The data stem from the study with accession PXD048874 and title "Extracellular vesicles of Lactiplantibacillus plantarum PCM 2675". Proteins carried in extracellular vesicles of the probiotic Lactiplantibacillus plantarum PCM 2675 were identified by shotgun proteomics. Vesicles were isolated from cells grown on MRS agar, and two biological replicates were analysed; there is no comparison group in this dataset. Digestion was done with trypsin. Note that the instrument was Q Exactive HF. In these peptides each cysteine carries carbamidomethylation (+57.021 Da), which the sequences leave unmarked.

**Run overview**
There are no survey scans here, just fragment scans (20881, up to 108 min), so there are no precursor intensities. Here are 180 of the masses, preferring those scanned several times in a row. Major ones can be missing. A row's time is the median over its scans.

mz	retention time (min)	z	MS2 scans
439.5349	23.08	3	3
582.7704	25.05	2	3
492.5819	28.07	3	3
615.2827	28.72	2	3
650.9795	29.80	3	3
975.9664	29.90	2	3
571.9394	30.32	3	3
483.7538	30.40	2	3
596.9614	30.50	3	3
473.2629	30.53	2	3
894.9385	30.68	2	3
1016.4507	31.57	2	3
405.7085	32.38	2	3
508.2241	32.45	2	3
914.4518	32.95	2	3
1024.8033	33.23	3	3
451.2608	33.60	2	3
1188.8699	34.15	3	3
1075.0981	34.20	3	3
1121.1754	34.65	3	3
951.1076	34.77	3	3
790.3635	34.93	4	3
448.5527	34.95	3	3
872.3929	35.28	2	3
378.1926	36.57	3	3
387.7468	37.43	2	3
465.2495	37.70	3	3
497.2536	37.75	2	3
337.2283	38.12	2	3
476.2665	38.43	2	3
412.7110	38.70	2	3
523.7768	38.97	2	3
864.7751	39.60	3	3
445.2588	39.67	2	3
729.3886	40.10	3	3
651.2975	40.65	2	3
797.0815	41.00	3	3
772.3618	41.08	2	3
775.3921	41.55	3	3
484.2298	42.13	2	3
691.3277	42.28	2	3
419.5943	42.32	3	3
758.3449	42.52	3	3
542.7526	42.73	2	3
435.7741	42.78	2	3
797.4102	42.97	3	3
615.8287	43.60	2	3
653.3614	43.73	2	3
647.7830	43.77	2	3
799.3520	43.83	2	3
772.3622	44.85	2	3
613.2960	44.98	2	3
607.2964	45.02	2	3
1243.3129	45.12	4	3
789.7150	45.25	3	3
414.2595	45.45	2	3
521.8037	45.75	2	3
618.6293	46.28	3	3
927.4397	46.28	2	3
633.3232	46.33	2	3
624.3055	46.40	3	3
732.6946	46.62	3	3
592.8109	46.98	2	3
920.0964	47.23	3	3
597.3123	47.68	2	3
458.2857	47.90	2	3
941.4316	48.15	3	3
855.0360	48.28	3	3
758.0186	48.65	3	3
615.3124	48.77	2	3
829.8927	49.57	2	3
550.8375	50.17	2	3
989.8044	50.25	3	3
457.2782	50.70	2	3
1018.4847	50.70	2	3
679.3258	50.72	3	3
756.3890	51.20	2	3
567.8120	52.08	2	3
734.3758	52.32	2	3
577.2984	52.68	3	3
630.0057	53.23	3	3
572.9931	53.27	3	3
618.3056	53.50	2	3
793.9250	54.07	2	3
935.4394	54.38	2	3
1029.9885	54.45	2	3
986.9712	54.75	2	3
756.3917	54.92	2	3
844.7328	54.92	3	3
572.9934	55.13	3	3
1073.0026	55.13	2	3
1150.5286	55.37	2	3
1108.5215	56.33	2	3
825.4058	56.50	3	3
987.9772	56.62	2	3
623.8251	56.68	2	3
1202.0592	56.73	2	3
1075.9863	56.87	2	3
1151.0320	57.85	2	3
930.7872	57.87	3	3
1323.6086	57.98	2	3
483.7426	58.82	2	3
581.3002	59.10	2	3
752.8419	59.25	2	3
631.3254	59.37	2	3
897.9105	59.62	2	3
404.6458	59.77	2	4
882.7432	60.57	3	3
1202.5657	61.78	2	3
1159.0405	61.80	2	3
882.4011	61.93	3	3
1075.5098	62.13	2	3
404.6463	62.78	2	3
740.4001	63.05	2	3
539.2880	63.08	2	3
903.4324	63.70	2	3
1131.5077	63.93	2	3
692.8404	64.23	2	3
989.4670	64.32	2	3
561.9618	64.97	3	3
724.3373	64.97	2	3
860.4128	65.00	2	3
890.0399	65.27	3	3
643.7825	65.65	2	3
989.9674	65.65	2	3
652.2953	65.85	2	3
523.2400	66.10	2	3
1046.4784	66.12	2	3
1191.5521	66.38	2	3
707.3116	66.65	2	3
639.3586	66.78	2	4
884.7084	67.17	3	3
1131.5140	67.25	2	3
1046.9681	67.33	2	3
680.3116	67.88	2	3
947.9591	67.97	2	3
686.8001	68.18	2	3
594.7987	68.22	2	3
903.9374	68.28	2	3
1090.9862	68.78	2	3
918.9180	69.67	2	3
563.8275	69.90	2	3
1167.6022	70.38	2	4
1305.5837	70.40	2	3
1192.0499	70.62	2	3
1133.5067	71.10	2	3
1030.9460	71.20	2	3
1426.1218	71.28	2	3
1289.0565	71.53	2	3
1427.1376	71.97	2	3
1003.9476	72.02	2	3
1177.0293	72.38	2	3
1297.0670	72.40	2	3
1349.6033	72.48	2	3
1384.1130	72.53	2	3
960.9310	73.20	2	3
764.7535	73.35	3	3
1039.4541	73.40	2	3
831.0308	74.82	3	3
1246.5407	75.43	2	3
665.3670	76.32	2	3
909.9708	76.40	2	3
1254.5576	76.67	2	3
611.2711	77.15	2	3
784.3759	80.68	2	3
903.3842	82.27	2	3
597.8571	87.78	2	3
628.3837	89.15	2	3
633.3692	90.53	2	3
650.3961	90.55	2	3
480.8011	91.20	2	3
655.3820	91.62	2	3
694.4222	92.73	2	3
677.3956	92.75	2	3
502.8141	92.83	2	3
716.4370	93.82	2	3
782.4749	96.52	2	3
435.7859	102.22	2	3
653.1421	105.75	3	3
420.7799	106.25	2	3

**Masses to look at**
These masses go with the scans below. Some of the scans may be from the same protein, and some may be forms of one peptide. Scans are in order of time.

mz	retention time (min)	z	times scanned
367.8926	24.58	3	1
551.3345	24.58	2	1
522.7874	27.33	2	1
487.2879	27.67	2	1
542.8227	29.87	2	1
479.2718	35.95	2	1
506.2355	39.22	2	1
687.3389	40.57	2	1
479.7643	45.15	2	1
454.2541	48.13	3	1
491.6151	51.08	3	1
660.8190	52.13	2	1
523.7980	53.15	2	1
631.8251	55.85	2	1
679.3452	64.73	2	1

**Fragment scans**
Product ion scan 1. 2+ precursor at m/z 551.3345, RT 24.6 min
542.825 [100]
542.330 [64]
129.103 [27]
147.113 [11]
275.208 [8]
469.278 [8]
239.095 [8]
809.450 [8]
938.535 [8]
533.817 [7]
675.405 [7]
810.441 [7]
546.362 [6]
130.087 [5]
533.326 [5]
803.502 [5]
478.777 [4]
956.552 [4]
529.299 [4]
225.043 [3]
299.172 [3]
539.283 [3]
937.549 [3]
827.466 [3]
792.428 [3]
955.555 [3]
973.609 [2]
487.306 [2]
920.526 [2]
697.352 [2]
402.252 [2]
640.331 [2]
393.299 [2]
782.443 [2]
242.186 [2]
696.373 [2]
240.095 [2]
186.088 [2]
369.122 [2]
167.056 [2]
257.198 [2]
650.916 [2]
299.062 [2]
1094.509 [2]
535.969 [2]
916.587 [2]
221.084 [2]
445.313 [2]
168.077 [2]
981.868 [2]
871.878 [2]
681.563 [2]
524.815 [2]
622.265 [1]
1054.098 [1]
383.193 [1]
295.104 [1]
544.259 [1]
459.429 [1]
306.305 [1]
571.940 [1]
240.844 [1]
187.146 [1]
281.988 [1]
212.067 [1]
Ion assignments: y1 = 147.11, y2 = 275.21, y4 = 445.31, y5 = 546.36, y6 = 675.41, y7 = 803.50, y7^2+ = 402.25, y8 = 916.59, y9 = 973.61, y9^2+ = 487.31, b2 = 186.09, b3 = 299.17, b8 = 827.47, b9 = 955.56, y1-18 = 129.10, y1-17 = 130.09, y2-18 = 257.20, b2-18 = 168.08, b5-17 = 539.28, b6-17 = 640.33, b7-18 = 696.37, b7-17 = 697.35, b8-18 = 809.45, b8-17 = 810.44, b9-18 = 937.55, b9-17 = 938.54, b9-18^2+ = 469.28, precursor-18^2+ = 542.33, precursor-17^2+ = 542.83, internal LK = 242.19
ID: QGLKETGIKK
Assignment confidence: 0.99

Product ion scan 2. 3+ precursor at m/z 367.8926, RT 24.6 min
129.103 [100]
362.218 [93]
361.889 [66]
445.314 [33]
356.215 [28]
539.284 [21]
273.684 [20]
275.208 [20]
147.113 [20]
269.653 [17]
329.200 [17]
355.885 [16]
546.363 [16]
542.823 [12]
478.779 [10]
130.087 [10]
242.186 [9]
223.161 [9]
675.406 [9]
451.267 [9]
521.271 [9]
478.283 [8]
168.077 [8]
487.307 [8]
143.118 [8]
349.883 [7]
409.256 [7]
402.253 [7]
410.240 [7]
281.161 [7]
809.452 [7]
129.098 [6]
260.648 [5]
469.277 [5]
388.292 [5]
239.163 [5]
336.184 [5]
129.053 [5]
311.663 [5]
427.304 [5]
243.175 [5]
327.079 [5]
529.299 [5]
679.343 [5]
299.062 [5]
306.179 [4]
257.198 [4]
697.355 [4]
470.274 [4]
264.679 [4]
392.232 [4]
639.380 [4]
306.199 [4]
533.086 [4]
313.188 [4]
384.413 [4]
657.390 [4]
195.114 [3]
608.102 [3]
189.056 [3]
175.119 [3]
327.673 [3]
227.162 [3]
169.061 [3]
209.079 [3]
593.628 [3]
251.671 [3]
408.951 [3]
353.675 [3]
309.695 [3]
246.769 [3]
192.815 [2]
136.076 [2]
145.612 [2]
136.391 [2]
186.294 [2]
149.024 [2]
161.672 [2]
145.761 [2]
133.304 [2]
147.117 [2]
Same neutral mass as scan 1, in a different charge state and at about the same time. Shared peaks include that scan's y1, y2, y4, y5, y6, y7^2+ and y9^2+.
Ion assignments: y1 = 147.11, y2 = 275.21, y3 = 388.29, y4 = 445.31, y4^2+ = 223.16, y5 = 546.36, y5^2+ = 273.68, y6 = 675.41, y7^2+ = 402.25, y8^3+ = 306.20, y9^2+ = 487.31, b9^2+ = 478.28, y1-18 = 129.10, y1-17 = 130.09, y2-18 = 257.20, y4-18 = 427.30, y5-18^2+ = 264.68, y6-18 = 657.39, y6-18^2+ = 329.20, b2-18 = 168.08, b2-17 = 169.06, b3-18 = 281.16, b4-18 = 409.26, b4-17 = 410.24, b5-17 = 539.28, b5-18^2+ = 269.65, b7-17 = 697.36, b8-18 = 809.45, b9-18^2+ = 469.28, precursor-18^3+ = 361.89, precursor-17^3+ = 362.22, internal LK = 242.19
ID: QGLKETGIKK
Assignment confidence: 0.99

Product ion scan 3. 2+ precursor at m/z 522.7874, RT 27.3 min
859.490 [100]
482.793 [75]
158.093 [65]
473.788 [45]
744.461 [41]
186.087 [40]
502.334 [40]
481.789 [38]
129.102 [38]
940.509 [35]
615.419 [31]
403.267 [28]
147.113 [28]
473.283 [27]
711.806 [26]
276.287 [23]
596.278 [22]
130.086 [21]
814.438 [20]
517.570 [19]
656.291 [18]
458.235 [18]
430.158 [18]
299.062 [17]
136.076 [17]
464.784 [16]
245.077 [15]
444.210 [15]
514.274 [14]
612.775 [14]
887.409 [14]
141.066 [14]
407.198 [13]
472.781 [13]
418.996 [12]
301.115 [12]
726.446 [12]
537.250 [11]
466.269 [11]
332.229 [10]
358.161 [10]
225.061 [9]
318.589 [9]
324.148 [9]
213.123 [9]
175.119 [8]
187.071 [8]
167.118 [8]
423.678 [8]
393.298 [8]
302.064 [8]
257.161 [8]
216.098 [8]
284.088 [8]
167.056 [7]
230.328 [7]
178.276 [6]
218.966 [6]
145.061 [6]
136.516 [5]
Ion assignments: y1 = 147.11, y3 = 332.23, y4 = 403.27, y5 = 502.33, y6 = 615.42, y7 = 744.46, y8 = 859.49, b2 = 186.09, b3 = 301.12, b4 = 430.16, y1-18 = 129.10, y1-17 = 130.09, y7-18 = 726.45, b3-17 = 284.09, a2 = 158.09, precursor-17^2+ = 514.27, internal AGK = 257.16, internal DEI = 358.16
ID: NADEIVAGKK
Assignment confidence: 0.99

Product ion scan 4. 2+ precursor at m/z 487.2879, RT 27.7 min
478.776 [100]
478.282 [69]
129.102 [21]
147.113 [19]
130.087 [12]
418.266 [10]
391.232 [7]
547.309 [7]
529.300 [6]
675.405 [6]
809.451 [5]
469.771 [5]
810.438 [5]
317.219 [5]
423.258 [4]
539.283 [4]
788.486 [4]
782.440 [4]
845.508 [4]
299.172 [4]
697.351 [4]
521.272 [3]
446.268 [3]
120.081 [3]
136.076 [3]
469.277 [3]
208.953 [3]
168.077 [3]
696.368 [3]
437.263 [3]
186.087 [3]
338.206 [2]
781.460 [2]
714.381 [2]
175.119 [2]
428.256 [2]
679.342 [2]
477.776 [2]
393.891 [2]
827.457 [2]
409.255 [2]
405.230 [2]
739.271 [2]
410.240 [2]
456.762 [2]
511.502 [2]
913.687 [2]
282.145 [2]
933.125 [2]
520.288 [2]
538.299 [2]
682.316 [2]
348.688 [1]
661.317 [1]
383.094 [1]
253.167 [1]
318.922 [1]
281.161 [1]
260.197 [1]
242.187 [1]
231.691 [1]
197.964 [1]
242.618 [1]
Compared with scan 1, the neutral mass is about 128.09 Da lighter. Shared peaks include that scan's b2, b3, b8 and y1. Moved by the same mass, divided by the ion's charge: that scan's y4 to 317.22 (y3 here), y5 to 418.27 (y4 here), y6 to 547.31 (y5 here), y7 to 675.41 (y6 here), y7^2+ to 338.21 (y6^2+ here).
Ion assignments: y1 = 147.11, y2 = 260.20, y3 = 317.22, y4 = 418.27, y5 = 547.31, y6 = 675.41, y6^2+ = 338.21, y7 = 788.49, y8 = 845.51, y8^2+ = 423.26, b2 = 186.09, b3 = 299.17, b7 = 714.38, b8 = 827.46, y1-18 = 129.10, y1-17 = 130.09, y2-18 = 242.19, y5-18 = 529.30, b2-18 = 168.08, b3-18 = 281.16, b3-17 = 282.15, b4-18 = 409.26, b4-17 = 410.24, b5-18 = 538.30, b5-17 = 539.28, b7-18 = 696.37, b7-17 = 697.35, b7-18^2+ = 348.69, b8-18 = 809.45, b8-17 = 810.44, b8-18^2+ = 405.23, precursor-18^2+ = 478.28, precursor-17^2+ = 478.78
ID: QGLKETGIK
Assignment confidence: 0.99

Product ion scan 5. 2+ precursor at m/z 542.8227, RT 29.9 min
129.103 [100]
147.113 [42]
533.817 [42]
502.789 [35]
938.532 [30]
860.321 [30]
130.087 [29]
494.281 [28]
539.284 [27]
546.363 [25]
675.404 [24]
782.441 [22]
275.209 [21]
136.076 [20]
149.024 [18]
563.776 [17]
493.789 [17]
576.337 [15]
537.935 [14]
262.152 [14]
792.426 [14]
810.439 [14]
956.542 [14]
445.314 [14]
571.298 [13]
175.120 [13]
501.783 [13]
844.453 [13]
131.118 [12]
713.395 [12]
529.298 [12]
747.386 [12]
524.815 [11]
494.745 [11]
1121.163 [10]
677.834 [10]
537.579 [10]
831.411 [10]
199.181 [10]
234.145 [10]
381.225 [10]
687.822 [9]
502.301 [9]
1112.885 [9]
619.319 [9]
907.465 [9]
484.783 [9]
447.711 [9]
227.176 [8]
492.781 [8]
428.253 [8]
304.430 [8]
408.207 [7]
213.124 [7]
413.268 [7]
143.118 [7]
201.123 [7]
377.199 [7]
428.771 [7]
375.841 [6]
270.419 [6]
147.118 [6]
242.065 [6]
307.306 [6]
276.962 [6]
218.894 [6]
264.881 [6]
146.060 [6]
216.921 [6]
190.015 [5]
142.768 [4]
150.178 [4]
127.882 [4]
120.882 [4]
Relative to scan 1, the neutral mass is about 17.02 Da lighter. Recurring here: scan 1's y1, y2, y4, y5 and y6. Shifted by that mass: that scan's b8 to 810.44, b9 to 938.53.
Ion assignments: y1 = 147.11, y2 = 275.21, y4 = 445.31, y5 = 546.36, y6 = 675.40, b5 = 539.28, b8 = 810.44, b9 = 938.53, y1-18 = 129.10, y1-17 = 130.09, b8-18 = 792.43, a8 = 782.44, precursor-18^2+ = 533.82, internal GLKE = 428.25
ID: [-17.0265]-QGLKETGIKK
Assignment confidence: 0.98

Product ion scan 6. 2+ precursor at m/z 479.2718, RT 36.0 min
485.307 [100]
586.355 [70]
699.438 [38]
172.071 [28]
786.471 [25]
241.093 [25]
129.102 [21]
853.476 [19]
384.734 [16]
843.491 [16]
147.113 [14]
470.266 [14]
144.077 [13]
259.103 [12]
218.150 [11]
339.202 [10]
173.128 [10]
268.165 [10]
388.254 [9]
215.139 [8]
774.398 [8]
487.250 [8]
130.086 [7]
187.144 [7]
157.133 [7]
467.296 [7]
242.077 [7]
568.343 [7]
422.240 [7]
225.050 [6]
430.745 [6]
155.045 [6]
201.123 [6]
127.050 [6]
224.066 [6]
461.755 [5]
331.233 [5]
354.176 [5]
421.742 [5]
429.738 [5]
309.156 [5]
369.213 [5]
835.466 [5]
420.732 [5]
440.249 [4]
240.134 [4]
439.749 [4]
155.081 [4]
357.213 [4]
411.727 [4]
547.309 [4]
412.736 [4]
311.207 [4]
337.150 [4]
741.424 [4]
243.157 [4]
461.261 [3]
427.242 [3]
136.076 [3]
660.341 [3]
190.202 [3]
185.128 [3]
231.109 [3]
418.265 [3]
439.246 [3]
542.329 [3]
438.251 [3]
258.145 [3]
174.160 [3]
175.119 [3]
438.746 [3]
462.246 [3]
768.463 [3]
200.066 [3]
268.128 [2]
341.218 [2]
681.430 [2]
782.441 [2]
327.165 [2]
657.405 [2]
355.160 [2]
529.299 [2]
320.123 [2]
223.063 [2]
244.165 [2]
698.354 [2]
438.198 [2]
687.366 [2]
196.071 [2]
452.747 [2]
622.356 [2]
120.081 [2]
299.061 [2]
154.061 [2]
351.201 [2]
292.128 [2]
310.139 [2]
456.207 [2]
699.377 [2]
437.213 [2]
Ion assignments: y1 = 147.11, y2 = 218.15, y3 = 331.23, y4 = 388.25, y5 = 485.31, y5^2+ = 243.16, y6 = 586.36, y7 = 699.44, y8 = 786.47, y9 = 843.49, b2 = 172.07, b3 = 259.10, y1-18 = 129.10, y1-17 = 130.09, y2-17 = 201.12, y6-18 = 568.34, y7-18 = 681.43, y7-18^2+ = 341.22, y8-18 = 768.46, y8-18^2+ = 384.73, b2-18 = 154.06, b2-17 = 155.05, b3-18 = 241.09, b3-17 = 242.08, b4-18 = 354.18, b4-17 = 355.16, b5-17 = 456.21, a2 = 144.08, a3 = 231.11, precursor-18^2+ = 470.27, internal PG = 155.08, internal LA-28 = 157.13, internal LA = 185.13, internal IT-28 = 187.14, internal IT = 215.14, internal GSI-18 = 240.13, internal GSI = 258.15, internal PGL = 268.17, internal PGLA = 339.20, internal ITPG = 369.21
ID: NGSITPGLAK
Assignment confidence: 0.99

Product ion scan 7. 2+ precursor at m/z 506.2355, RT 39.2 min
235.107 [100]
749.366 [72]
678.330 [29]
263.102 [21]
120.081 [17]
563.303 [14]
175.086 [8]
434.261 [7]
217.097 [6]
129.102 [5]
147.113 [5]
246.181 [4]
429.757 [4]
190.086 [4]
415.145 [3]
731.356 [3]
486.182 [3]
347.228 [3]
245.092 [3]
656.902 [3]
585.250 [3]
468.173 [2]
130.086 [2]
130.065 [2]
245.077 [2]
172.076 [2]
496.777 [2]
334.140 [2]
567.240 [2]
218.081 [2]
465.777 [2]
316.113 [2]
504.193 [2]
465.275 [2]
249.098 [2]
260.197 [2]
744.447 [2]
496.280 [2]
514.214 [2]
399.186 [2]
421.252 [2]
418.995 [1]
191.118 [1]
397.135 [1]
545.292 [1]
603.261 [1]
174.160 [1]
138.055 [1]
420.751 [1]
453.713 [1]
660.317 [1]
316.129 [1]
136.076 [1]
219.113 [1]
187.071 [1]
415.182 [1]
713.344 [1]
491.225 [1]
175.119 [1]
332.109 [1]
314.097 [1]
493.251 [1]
Ion assignments: y1 = 147.11, y2 = 246.18, y3 = 347.23, y4 = 434.26, y5 = 563.30, y6 = 678.33, y7 = 749.37, b2 = 263.10, b3 = 334.14, y1-18 = 129.10, y1-17 = 130.09, y5-18 = 545.29, y6-18 = 660.32, y7-18 = 731.36, b2-18 = 245.09, b3-18 = 316.13, a2 = 235.11, internal AD = 187.07, internal FA-28 = 191.12, internal FA = 219.11, internal DE = 245.08, internal DES-18 = 314.10, internal ADE = 316.11, internal DES = 332.11, imm F = 120.08
ID: DFADESTVK
Assignment confidence: 0.99

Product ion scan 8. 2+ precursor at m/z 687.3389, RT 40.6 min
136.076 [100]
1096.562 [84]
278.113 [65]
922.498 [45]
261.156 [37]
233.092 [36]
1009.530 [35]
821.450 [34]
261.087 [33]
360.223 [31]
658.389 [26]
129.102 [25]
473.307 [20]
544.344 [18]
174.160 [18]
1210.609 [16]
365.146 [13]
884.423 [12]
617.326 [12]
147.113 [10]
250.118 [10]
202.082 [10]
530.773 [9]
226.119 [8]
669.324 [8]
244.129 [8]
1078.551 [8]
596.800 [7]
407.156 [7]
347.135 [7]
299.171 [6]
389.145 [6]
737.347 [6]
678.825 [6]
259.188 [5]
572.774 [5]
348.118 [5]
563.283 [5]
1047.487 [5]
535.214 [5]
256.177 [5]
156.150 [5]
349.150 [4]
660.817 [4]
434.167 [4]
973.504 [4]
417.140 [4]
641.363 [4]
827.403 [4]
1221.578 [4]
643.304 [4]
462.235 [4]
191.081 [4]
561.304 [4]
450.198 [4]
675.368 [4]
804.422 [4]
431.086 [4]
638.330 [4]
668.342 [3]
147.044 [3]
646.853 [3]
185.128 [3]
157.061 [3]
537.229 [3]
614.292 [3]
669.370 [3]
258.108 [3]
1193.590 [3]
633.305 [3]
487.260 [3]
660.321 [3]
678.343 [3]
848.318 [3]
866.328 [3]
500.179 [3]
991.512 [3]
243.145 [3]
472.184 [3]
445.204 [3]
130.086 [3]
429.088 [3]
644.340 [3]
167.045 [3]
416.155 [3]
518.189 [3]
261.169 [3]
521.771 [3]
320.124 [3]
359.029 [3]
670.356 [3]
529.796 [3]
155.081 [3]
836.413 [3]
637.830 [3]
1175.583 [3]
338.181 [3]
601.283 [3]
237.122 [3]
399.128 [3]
Ion assignments: y1 = 147.11, y2 = 261.16, y3 = 360.22, y4 = 473.31, y5 = 544.34, y6 = 658.39, y7 = 821.45, y8 = 922.50, y9 = 1009.53, y10 = 1096.56, y11 = 1210.61, b2 = 278.11, b3 = 365.15, y1-18 = 129.10, y1-17 = 130.09, y2-18 = 243.15, y2-17 = 244.13, y6-17 = 641.36, y7-17 = 804.42, y9-18 = 991.51, y10-18 = 1078.55, y11-18^2+ = 596.80, b2-17 = 261.09, b3-18 = 347.14, b3-17 = 348.12, b4-18 = 434.17, b5-18 = 535.21, a2 = 250.12, precursor-17^2+ = 678.83, internal AL = 185.13, internal NS = 202.08, internal NAL = 299.17, internal YNA = 349.15, internal TYNA = 450.20, internal YNAL = 462.24, imm Y = 136.08
ID: YNSSTYNALVNK
Assignment confidence: 0.99

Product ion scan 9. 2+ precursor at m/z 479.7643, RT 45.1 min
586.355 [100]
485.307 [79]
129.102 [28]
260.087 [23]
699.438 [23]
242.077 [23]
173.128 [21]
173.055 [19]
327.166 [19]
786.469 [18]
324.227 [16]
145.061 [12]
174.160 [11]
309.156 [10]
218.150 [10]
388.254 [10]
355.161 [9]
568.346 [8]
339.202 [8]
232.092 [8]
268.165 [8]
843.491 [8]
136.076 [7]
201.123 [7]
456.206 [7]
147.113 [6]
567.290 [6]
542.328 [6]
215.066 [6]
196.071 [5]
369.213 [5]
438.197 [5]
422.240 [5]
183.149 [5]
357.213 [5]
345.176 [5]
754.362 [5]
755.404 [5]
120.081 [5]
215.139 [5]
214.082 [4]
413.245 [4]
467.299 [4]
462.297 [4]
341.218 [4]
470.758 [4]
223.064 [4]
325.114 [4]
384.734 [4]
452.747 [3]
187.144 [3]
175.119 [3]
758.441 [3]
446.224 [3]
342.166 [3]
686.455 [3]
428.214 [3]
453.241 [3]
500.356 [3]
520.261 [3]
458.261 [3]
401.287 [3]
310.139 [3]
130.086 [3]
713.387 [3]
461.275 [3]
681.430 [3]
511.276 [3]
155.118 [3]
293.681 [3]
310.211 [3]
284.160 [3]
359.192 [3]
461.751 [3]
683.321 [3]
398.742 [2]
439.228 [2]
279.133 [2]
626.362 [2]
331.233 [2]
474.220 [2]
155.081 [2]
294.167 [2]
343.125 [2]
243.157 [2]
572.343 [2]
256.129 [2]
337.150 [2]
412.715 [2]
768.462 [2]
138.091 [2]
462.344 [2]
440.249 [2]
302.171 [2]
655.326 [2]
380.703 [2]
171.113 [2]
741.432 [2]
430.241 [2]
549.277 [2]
Relative to scan 6, the neutral mass is about 0.99 Da heavier. Recurring here: scan 6's y3, y4, y5, y5^2+, y6, y7, y8 and y9. Shifted by that mass: that scan's b2 to 173.06, b3 to 260.09.
Ion assignments: y1 = 147.11, y2 = 218.15, y3 = 331.23, y4 = 388.25, y5 = 485.31, y5^2+ = 243.16, y6 = 586.36, y6^2+ = 293.68, y7 = 699.44, y8 = 786.47, y9 = 843.49, b2 = 173.06, b3 = 260.09, b5 = 474.22, y1-18 = 129.10, y1-17 = 130.09, y2-17 = 201.12, y6-18 = 568.35, y7-18 = 681.43, y7-18^2+ = 341.22, y8-18 = 768.46, y8-18^2+ = 384.73, y9-18^2+ = 413.25, b3-18 = 242.08, b4-18 = 355.16, b5-18 = 456.21, a2 = 145.06, a3 = 232.09, a5 = 446.22, precursor-18^2+ = 470.76, internal PG = 155.08, internal GL = 171.11, internal IT-28 = 187.14, internal IT = 215.14, internal TPG = 256.13, internal PGL = 268.17, internal SIT-18 = 284.16, internal SIT = 302.17, internal PGLA = 339.20, internal GSIT = 359.19, internal ITPG = 369.21
ID: N[+0.9840]GSITPGLAK
Assignment confidence: 0.99

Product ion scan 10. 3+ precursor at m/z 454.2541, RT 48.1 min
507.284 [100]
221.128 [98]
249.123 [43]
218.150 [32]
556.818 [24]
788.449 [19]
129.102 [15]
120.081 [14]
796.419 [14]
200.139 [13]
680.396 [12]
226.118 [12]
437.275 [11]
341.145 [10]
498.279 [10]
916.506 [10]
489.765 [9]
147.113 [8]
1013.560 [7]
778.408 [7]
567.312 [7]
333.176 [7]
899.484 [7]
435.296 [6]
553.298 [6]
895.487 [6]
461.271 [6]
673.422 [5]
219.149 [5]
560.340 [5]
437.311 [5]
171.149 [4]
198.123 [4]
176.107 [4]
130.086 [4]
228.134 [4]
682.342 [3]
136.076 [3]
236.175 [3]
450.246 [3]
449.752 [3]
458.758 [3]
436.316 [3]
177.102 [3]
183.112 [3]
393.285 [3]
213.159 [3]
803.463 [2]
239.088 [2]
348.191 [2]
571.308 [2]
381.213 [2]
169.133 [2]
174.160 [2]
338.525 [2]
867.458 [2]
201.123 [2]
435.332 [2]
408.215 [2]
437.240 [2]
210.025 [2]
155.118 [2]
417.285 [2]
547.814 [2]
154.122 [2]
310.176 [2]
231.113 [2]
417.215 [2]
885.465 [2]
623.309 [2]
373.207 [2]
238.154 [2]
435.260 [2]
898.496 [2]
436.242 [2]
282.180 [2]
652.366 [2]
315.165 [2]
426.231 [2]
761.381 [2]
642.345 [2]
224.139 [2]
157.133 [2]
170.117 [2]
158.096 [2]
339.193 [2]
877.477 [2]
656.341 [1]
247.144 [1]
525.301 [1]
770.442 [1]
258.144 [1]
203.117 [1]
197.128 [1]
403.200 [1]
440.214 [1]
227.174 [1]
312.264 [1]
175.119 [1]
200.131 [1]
Ion assignments: y1 = 147.11, y2 = 218.15, y3 = 333.18, y4 = 461.27, y5 = 560.34, y6 = 673.42, y7 = 788.45, y8 = 916.51, y8^2+ = 458.76, y9 = 1013.56, y9^2+ = 507.28, y9^3+ = 338.53, y10^2+ = 556.82, b2 = 249.12, b3 = 348.19, y1-18 = 129.10, y1-17 = 130.09, y2-18 = 200.14, y2-17 = 201.12, y3-18 = 315.17, y7-18 = 770.44, y8-18 = 898.50, y8-17 = 899.48, y8-18^2+ = 449.75, y8-17^2+ = 450.25, y9-18^2+ = 498.28, y10-18^2+ = 547.81, b2-18 = 231.11, a2 = 221.13, internal VP-28 = 169.13, internal VP = 197.13, internal PQ-28 = 198.12, internal LV = 213.16, internal FV-28 = 219.15, internal PQ = 226.12, internal FV = 247.14, internal PQD = 341.15, internal VPQD = 440.21, internal PQDLV = 553.30, imm F = 120.08
ID: TFVPQDLVKDAK
Assignment confidence: 0.99

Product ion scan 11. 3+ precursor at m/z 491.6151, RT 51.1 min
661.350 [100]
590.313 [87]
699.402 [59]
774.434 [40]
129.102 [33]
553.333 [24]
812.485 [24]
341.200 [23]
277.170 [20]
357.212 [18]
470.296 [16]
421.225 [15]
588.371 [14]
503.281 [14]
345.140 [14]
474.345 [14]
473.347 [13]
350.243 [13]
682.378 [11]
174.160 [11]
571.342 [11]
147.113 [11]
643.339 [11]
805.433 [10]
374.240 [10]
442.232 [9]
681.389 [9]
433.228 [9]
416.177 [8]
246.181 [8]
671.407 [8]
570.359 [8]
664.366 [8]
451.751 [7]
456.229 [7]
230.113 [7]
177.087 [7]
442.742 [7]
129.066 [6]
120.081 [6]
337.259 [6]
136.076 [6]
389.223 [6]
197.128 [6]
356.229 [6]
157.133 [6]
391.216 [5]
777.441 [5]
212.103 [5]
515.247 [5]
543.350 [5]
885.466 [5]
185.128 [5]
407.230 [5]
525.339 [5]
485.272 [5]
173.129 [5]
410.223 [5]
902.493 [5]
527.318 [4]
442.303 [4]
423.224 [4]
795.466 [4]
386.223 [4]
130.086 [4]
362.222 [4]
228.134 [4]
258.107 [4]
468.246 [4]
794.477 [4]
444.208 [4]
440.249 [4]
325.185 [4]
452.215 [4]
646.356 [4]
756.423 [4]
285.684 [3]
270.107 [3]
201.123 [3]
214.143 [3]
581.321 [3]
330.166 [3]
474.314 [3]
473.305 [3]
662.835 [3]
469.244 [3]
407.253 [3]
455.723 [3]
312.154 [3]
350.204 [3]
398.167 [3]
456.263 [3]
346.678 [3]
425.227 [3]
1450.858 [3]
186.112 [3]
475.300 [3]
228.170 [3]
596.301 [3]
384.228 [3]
Ion assignments: y1 = 147.11, y2 = 246.18, y3 = 374.24, y4 = 503.28, y5 = 590.31, y6 = 661.35, y7 = 774.43, y8 = 902.49, y8^2+ = 451.75, b3 = 357.21, b4 = 470.30, b5 = 571.34, b6 = 699.40, b6^2+ = 350.20, b7 = 812.49, y1-18 = 129.10, y1-17 = 130.09, y2-18 = 228.17, y3-18 = 356.23, y4-18 = 485.27, y6-18 = 643.34, y7-18 = 756.42, y8-17 = 885.47, y8-18^2+ = 442.74, b5-18 = 553.33, b5-18^2+ = 277.17, b6-18 = 681.39, b6-17 = 682.38, b6-18^2+ = 341.20, b7-18 = 794.48, b7-17 = 795.47, a4 = 442.30, a5 = 543.35, a6 = 671.41, internal LA-28 = 157.13, internal LA = 185.13, internal TQ-18 = 212.10, internal QV = 228.13, internal TQ = 230.11, internal EQ = 258.11, internal DLT-18 = 312.15, internal DLT = 330.17, internal SEQ = 345.14, internal ASEQ = 416.18, internal SEQV = 444.21
ID: KLDLTQLASEQVK
Assignment confidence: 0.99

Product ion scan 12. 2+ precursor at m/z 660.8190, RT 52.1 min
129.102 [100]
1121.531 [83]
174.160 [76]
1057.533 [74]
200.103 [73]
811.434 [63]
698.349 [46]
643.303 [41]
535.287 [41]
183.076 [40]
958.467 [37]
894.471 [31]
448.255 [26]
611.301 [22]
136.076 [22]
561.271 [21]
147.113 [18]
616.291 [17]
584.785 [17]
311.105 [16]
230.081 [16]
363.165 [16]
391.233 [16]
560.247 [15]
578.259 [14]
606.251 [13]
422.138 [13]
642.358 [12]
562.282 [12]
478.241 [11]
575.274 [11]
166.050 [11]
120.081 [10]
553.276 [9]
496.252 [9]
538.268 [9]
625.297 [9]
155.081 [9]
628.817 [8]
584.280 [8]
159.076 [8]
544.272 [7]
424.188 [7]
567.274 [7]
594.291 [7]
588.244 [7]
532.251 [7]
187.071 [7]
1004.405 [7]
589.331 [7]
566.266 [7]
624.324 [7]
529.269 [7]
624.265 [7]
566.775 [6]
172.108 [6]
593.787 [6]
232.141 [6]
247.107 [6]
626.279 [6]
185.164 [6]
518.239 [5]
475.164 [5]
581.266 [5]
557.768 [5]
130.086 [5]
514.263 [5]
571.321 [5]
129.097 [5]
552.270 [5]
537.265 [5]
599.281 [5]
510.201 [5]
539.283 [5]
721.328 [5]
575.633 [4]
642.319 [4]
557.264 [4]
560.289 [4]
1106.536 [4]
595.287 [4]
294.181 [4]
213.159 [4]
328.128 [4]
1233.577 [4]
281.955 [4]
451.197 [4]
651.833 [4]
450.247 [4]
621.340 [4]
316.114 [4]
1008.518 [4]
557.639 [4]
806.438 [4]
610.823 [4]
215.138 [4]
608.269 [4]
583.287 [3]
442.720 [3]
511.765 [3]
Ion assignments: y1 = 147.11, y2 = 294.18, y3 = 391.23, y4 = 448.26, y5 = 535.29, y6 = 698.35, y7 = 811.43, y8 = 958.47, y9 = 1121.53, y9^2+ = 561.27, y10^2+ = 625.30, b2 = 200.10, b3 = 363.17, b4 = 510.20, y1-18 = 129.10, y1-17 = 130.09, y8-64 = 894.47, y9-64 = 1057.53, y9-64^2+ = 529.27, y9-18^2+ = 552.27, y10-18^2+ = 616.29, b2-17 = 183.08, a2 = 172.11, precursor-64^2+ = 628.82, internal GP = 155.08, internal YM[+15.9949] = 311.11, internal YM[+15.9949]L = 424.19, imm F = 120.08, imm Y = 136.08
ID: AQYM[+15.9949]LYSGPFK
Assignment confidence: 0.99

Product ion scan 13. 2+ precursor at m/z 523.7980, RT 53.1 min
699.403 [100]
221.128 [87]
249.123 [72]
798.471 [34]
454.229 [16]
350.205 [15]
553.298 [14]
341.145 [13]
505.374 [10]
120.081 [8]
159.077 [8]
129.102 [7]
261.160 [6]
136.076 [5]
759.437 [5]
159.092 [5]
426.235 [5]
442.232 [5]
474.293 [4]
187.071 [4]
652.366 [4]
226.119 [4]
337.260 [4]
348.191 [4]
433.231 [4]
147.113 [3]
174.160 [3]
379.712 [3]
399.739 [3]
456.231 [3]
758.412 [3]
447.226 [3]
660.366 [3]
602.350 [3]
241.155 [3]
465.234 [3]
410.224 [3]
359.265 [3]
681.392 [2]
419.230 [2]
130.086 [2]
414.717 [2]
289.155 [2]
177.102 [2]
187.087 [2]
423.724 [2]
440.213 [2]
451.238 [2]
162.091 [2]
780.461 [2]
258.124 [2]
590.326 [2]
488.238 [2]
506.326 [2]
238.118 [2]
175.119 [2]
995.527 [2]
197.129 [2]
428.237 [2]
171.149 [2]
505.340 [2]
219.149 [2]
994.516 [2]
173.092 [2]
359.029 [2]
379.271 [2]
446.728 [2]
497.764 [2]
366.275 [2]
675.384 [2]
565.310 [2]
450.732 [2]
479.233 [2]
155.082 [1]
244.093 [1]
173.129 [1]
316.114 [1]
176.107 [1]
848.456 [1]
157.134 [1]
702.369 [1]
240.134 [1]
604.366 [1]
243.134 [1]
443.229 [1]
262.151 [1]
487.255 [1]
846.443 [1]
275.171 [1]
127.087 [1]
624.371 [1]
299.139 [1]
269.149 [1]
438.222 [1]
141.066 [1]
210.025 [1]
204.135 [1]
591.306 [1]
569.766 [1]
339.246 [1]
Compared with scan 10, the neutral mass is about 314.16 Da lighter. The peaks in common include scan 10's b2, b3 and y1. Moved by the same mass, divided by the ion's charge: that scan's y6 to 359.27 (y3 here), y7 to 474.29 (y4 here), y8 to 602.35 (y5 here), y9 to 699.40 (y6 here), y9^2+ to 350.21 (y6^2+ here).
Ion assignments: y1 = 147.11, y3 = 359.27, y4 = 474.29, y5 = 602.35, y6 = 699.40, y6^2+ = 350.21, y7 = 798.47, y7^2+ = 399.74, b2 = 249.12, b3 = 348.19, y1-18 = 129.10, y1-17 = 130.09, y6-18 = 681.39, y7-18 = 780.46, a2 = 221.13, internal VP = 197.13, internal PQ = 226.12, internal QD = 244.09, internal PQD = 341.15, internal VPQD = 440.21, internal PQDL = 454.23, internal PQDLV = 553.30, imm F = 120.08
ID: TFVPQDLVK
Assignment confidence: 0.99

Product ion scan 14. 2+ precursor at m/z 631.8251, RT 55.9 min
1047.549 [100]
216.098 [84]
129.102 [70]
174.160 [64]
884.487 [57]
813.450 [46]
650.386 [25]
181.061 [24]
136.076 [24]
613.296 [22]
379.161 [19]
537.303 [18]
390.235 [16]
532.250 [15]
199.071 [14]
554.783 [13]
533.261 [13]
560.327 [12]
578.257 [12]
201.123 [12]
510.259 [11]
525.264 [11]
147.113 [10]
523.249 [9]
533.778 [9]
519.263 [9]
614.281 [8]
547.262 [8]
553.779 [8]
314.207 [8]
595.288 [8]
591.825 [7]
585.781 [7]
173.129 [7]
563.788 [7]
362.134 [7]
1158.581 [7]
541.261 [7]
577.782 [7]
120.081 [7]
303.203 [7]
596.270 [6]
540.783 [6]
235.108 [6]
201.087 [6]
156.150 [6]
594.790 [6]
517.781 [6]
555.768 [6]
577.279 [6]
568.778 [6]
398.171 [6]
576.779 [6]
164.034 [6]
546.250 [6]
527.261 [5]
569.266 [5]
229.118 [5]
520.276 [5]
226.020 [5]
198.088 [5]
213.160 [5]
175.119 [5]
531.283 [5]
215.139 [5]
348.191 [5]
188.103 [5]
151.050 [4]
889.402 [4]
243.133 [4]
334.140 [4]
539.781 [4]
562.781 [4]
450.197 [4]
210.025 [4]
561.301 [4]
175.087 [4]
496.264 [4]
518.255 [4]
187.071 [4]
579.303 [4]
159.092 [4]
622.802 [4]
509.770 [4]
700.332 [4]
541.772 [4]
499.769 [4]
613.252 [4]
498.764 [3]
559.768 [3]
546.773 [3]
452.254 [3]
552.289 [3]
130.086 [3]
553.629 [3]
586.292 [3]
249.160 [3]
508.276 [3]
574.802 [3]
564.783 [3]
Ion assignments: y1 = 147.11, y3 = 303.20, y4 = 390.24, y5 = 537.30, y6 = 650.39, y7 = 813.45, y8 = 884.49, y9 = 1047.55, b2 = 216.10, b3 = 379.16, b4 = 450.20, y1-18 = 129.10, y1-17 = 130.09, y5-17 = 520.28, y10-17 = 1158.58, y10-18^2+ = 579.30, b2-18 = 198.09, b2-17 = 199.07, b3-17 = 362.13, a2 = 188.10, internal YA = 235.11, internal AYL = 348.19, internal YAY = 398.17, imm F = 120.08, imm Y = 136.08
ID: SQYAYLFSGVK
Assignment confidence: 0.99

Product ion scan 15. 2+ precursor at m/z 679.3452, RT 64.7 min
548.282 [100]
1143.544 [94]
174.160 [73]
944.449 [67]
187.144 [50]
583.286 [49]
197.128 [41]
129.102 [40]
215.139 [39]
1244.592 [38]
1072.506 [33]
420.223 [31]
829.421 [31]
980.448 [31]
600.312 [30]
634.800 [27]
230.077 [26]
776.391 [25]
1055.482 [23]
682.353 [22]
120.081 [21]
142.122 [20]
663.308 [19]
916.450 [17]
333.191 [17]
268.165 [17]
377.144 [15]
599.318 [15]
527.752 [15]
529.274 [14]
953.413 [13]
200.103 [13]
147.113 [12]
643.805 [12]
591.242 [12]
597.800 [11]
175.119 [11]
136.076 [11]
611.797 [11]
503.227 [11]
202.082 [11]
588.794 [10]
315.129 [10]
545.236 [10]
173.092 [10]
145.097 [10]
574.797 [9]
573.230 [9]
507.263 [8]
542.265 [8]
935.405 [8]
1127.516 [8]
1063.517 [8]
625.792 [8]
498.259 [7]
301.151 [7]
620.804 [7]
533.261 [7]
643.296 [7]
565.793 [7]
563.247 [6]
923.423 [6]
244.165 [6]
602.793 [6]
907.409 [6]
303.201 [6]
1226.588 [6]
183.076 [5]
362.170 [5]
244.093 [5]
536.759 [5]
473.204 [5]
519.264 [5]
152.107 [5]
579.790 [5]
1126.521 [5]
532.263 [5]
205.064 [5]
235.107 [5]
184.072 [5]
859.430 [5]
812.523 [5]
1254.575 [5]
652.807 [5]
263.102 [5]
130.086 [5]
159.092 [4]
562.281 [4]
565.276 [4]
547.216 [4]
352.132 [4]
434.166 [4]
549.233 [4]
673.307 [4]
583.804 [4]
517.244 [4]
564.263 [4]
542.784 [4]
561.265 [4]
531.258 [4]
Ion assignments: y1 = 147.11, y2 = 333.19, y3 = 420.22, y4 = 583.29, y5 = 682.35, y6 = 829.42, y7 = 944.45, y8 = 1072.51, y8^2+ = 536.76, y9 = 1143.54, y10 = 1244.59, b2 = 215.14, y1-18 = 129.10, y1-17 = 130.09, y4-18 = 565.28, y8-17 = 1055.48, y8-18^2+ = 527.75, y9-17 = 1126.52, y10-18 = 1226.59, b2-18 = 197.13, b3-18 = 268.17, a2 = 187.14, internal TA-28 = 145.10, internal TA = 173.09, internal AQ = 200.10, internal DF-28 = 235.11, internal QD = 244.09, internal DF = 263.10, internal TAQ = 301.15, internal AQD = 315.13, internal DFV = 362.17, imm F = 120.08, imm Y = 136.08, imm W = 159.09
ID: ITAQDFVYSWK
Assignment confidence: 0.99
Probable second peptide in the scan: NDFGM[+15.9949]LDPFER, 2+, precursor 678.80. Ions: y1 = 175.12, b2 = 230.08, b3 = 377.14, b4 = 434.17, y4 = 548.28, y5 = 663.31, y6 = 776.39, y7 = 923.42, y8 = 980.45, y9 = 1127.52

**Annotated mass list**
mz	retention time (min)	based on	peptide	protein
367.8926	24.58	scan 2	QGLKETGIKK	Periplasmic oligopeptide-binding protein (A0A1E3KPN4)
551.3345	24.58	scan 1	QGLKETGIKK	Periplasmic oligopeptide-binding protein (A0A1E3KPN4)
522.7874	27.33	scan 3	NADEIVAGKK	Periplasmic oligopeptide-binding protein (A0A1E3KPN4)
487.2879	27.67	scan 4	QGLKETGIK	Periplasmic oligopeptide-binding protein (A0A1E3KPN4)
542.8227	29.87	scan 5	[-17.0265]-QGLKETGIKK	Periplasmic oligopeptide-binding protein (A0A1E3KPN4)
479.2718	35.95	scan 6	NGSITPGLAK	Periplasmic oligopeptide-binding protein (A0A1E3KPN4)
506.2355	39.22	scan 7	DFADESTVK	Periplasmic oligopeptide-binding protein (A0A1E3KPN4)
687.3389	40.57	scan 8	YNSSTYNALVNK	Periplasmic oligopeptide-binding protein (A0A1E3KPN4)
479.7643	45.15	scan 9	N[+0.9840]GSITPGLAK	Periplasmic oligopeptide-binding protein (A0A1E3KPN4)
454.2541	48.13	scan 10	TFVPQDLVKDAK	Periplasmic oligopeptide-binding protein (A0A1E3KPN4)
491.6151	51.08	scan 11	KLDLTQLASEQVK	Periplasmic oligopeptide-binding protein (A0A1E3KPN4)
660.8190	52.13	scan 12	AQYM[+15.9949]LYSGPFK	Periplasmic oligopeptide-binding protein (A0A1E3KPN4)
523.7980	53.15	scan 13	TFVPQDLVK	Periplasmic oligopeptide-binding protein (A0A1E3KPN4)
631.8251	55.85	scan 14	SQYAYLFSGVK	Periplasmic oligopeptide-binding protein (A0A1E3KPN4)
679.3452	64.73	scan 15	ITAQDFVYSWK	Periplasmic oligopeptide-binding protein (A0A1E3KPN4)

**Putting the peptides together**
- Scans 1, 2, 3, 4, 5, 6, 7, 8, 9, 10, 11, 12, 13, 14 and 15: 12 peptides of Periplasmic oligopeptide-binding protein (LPJSA22_00772, A0A1E3KPN4, Lactiplantibacillus plantarum). These scans cover residues 76-85, 111-121, 130-150, 204-214, 263-275, 341-352, 356-364, 380-389 and 473-484 of its 550 residues.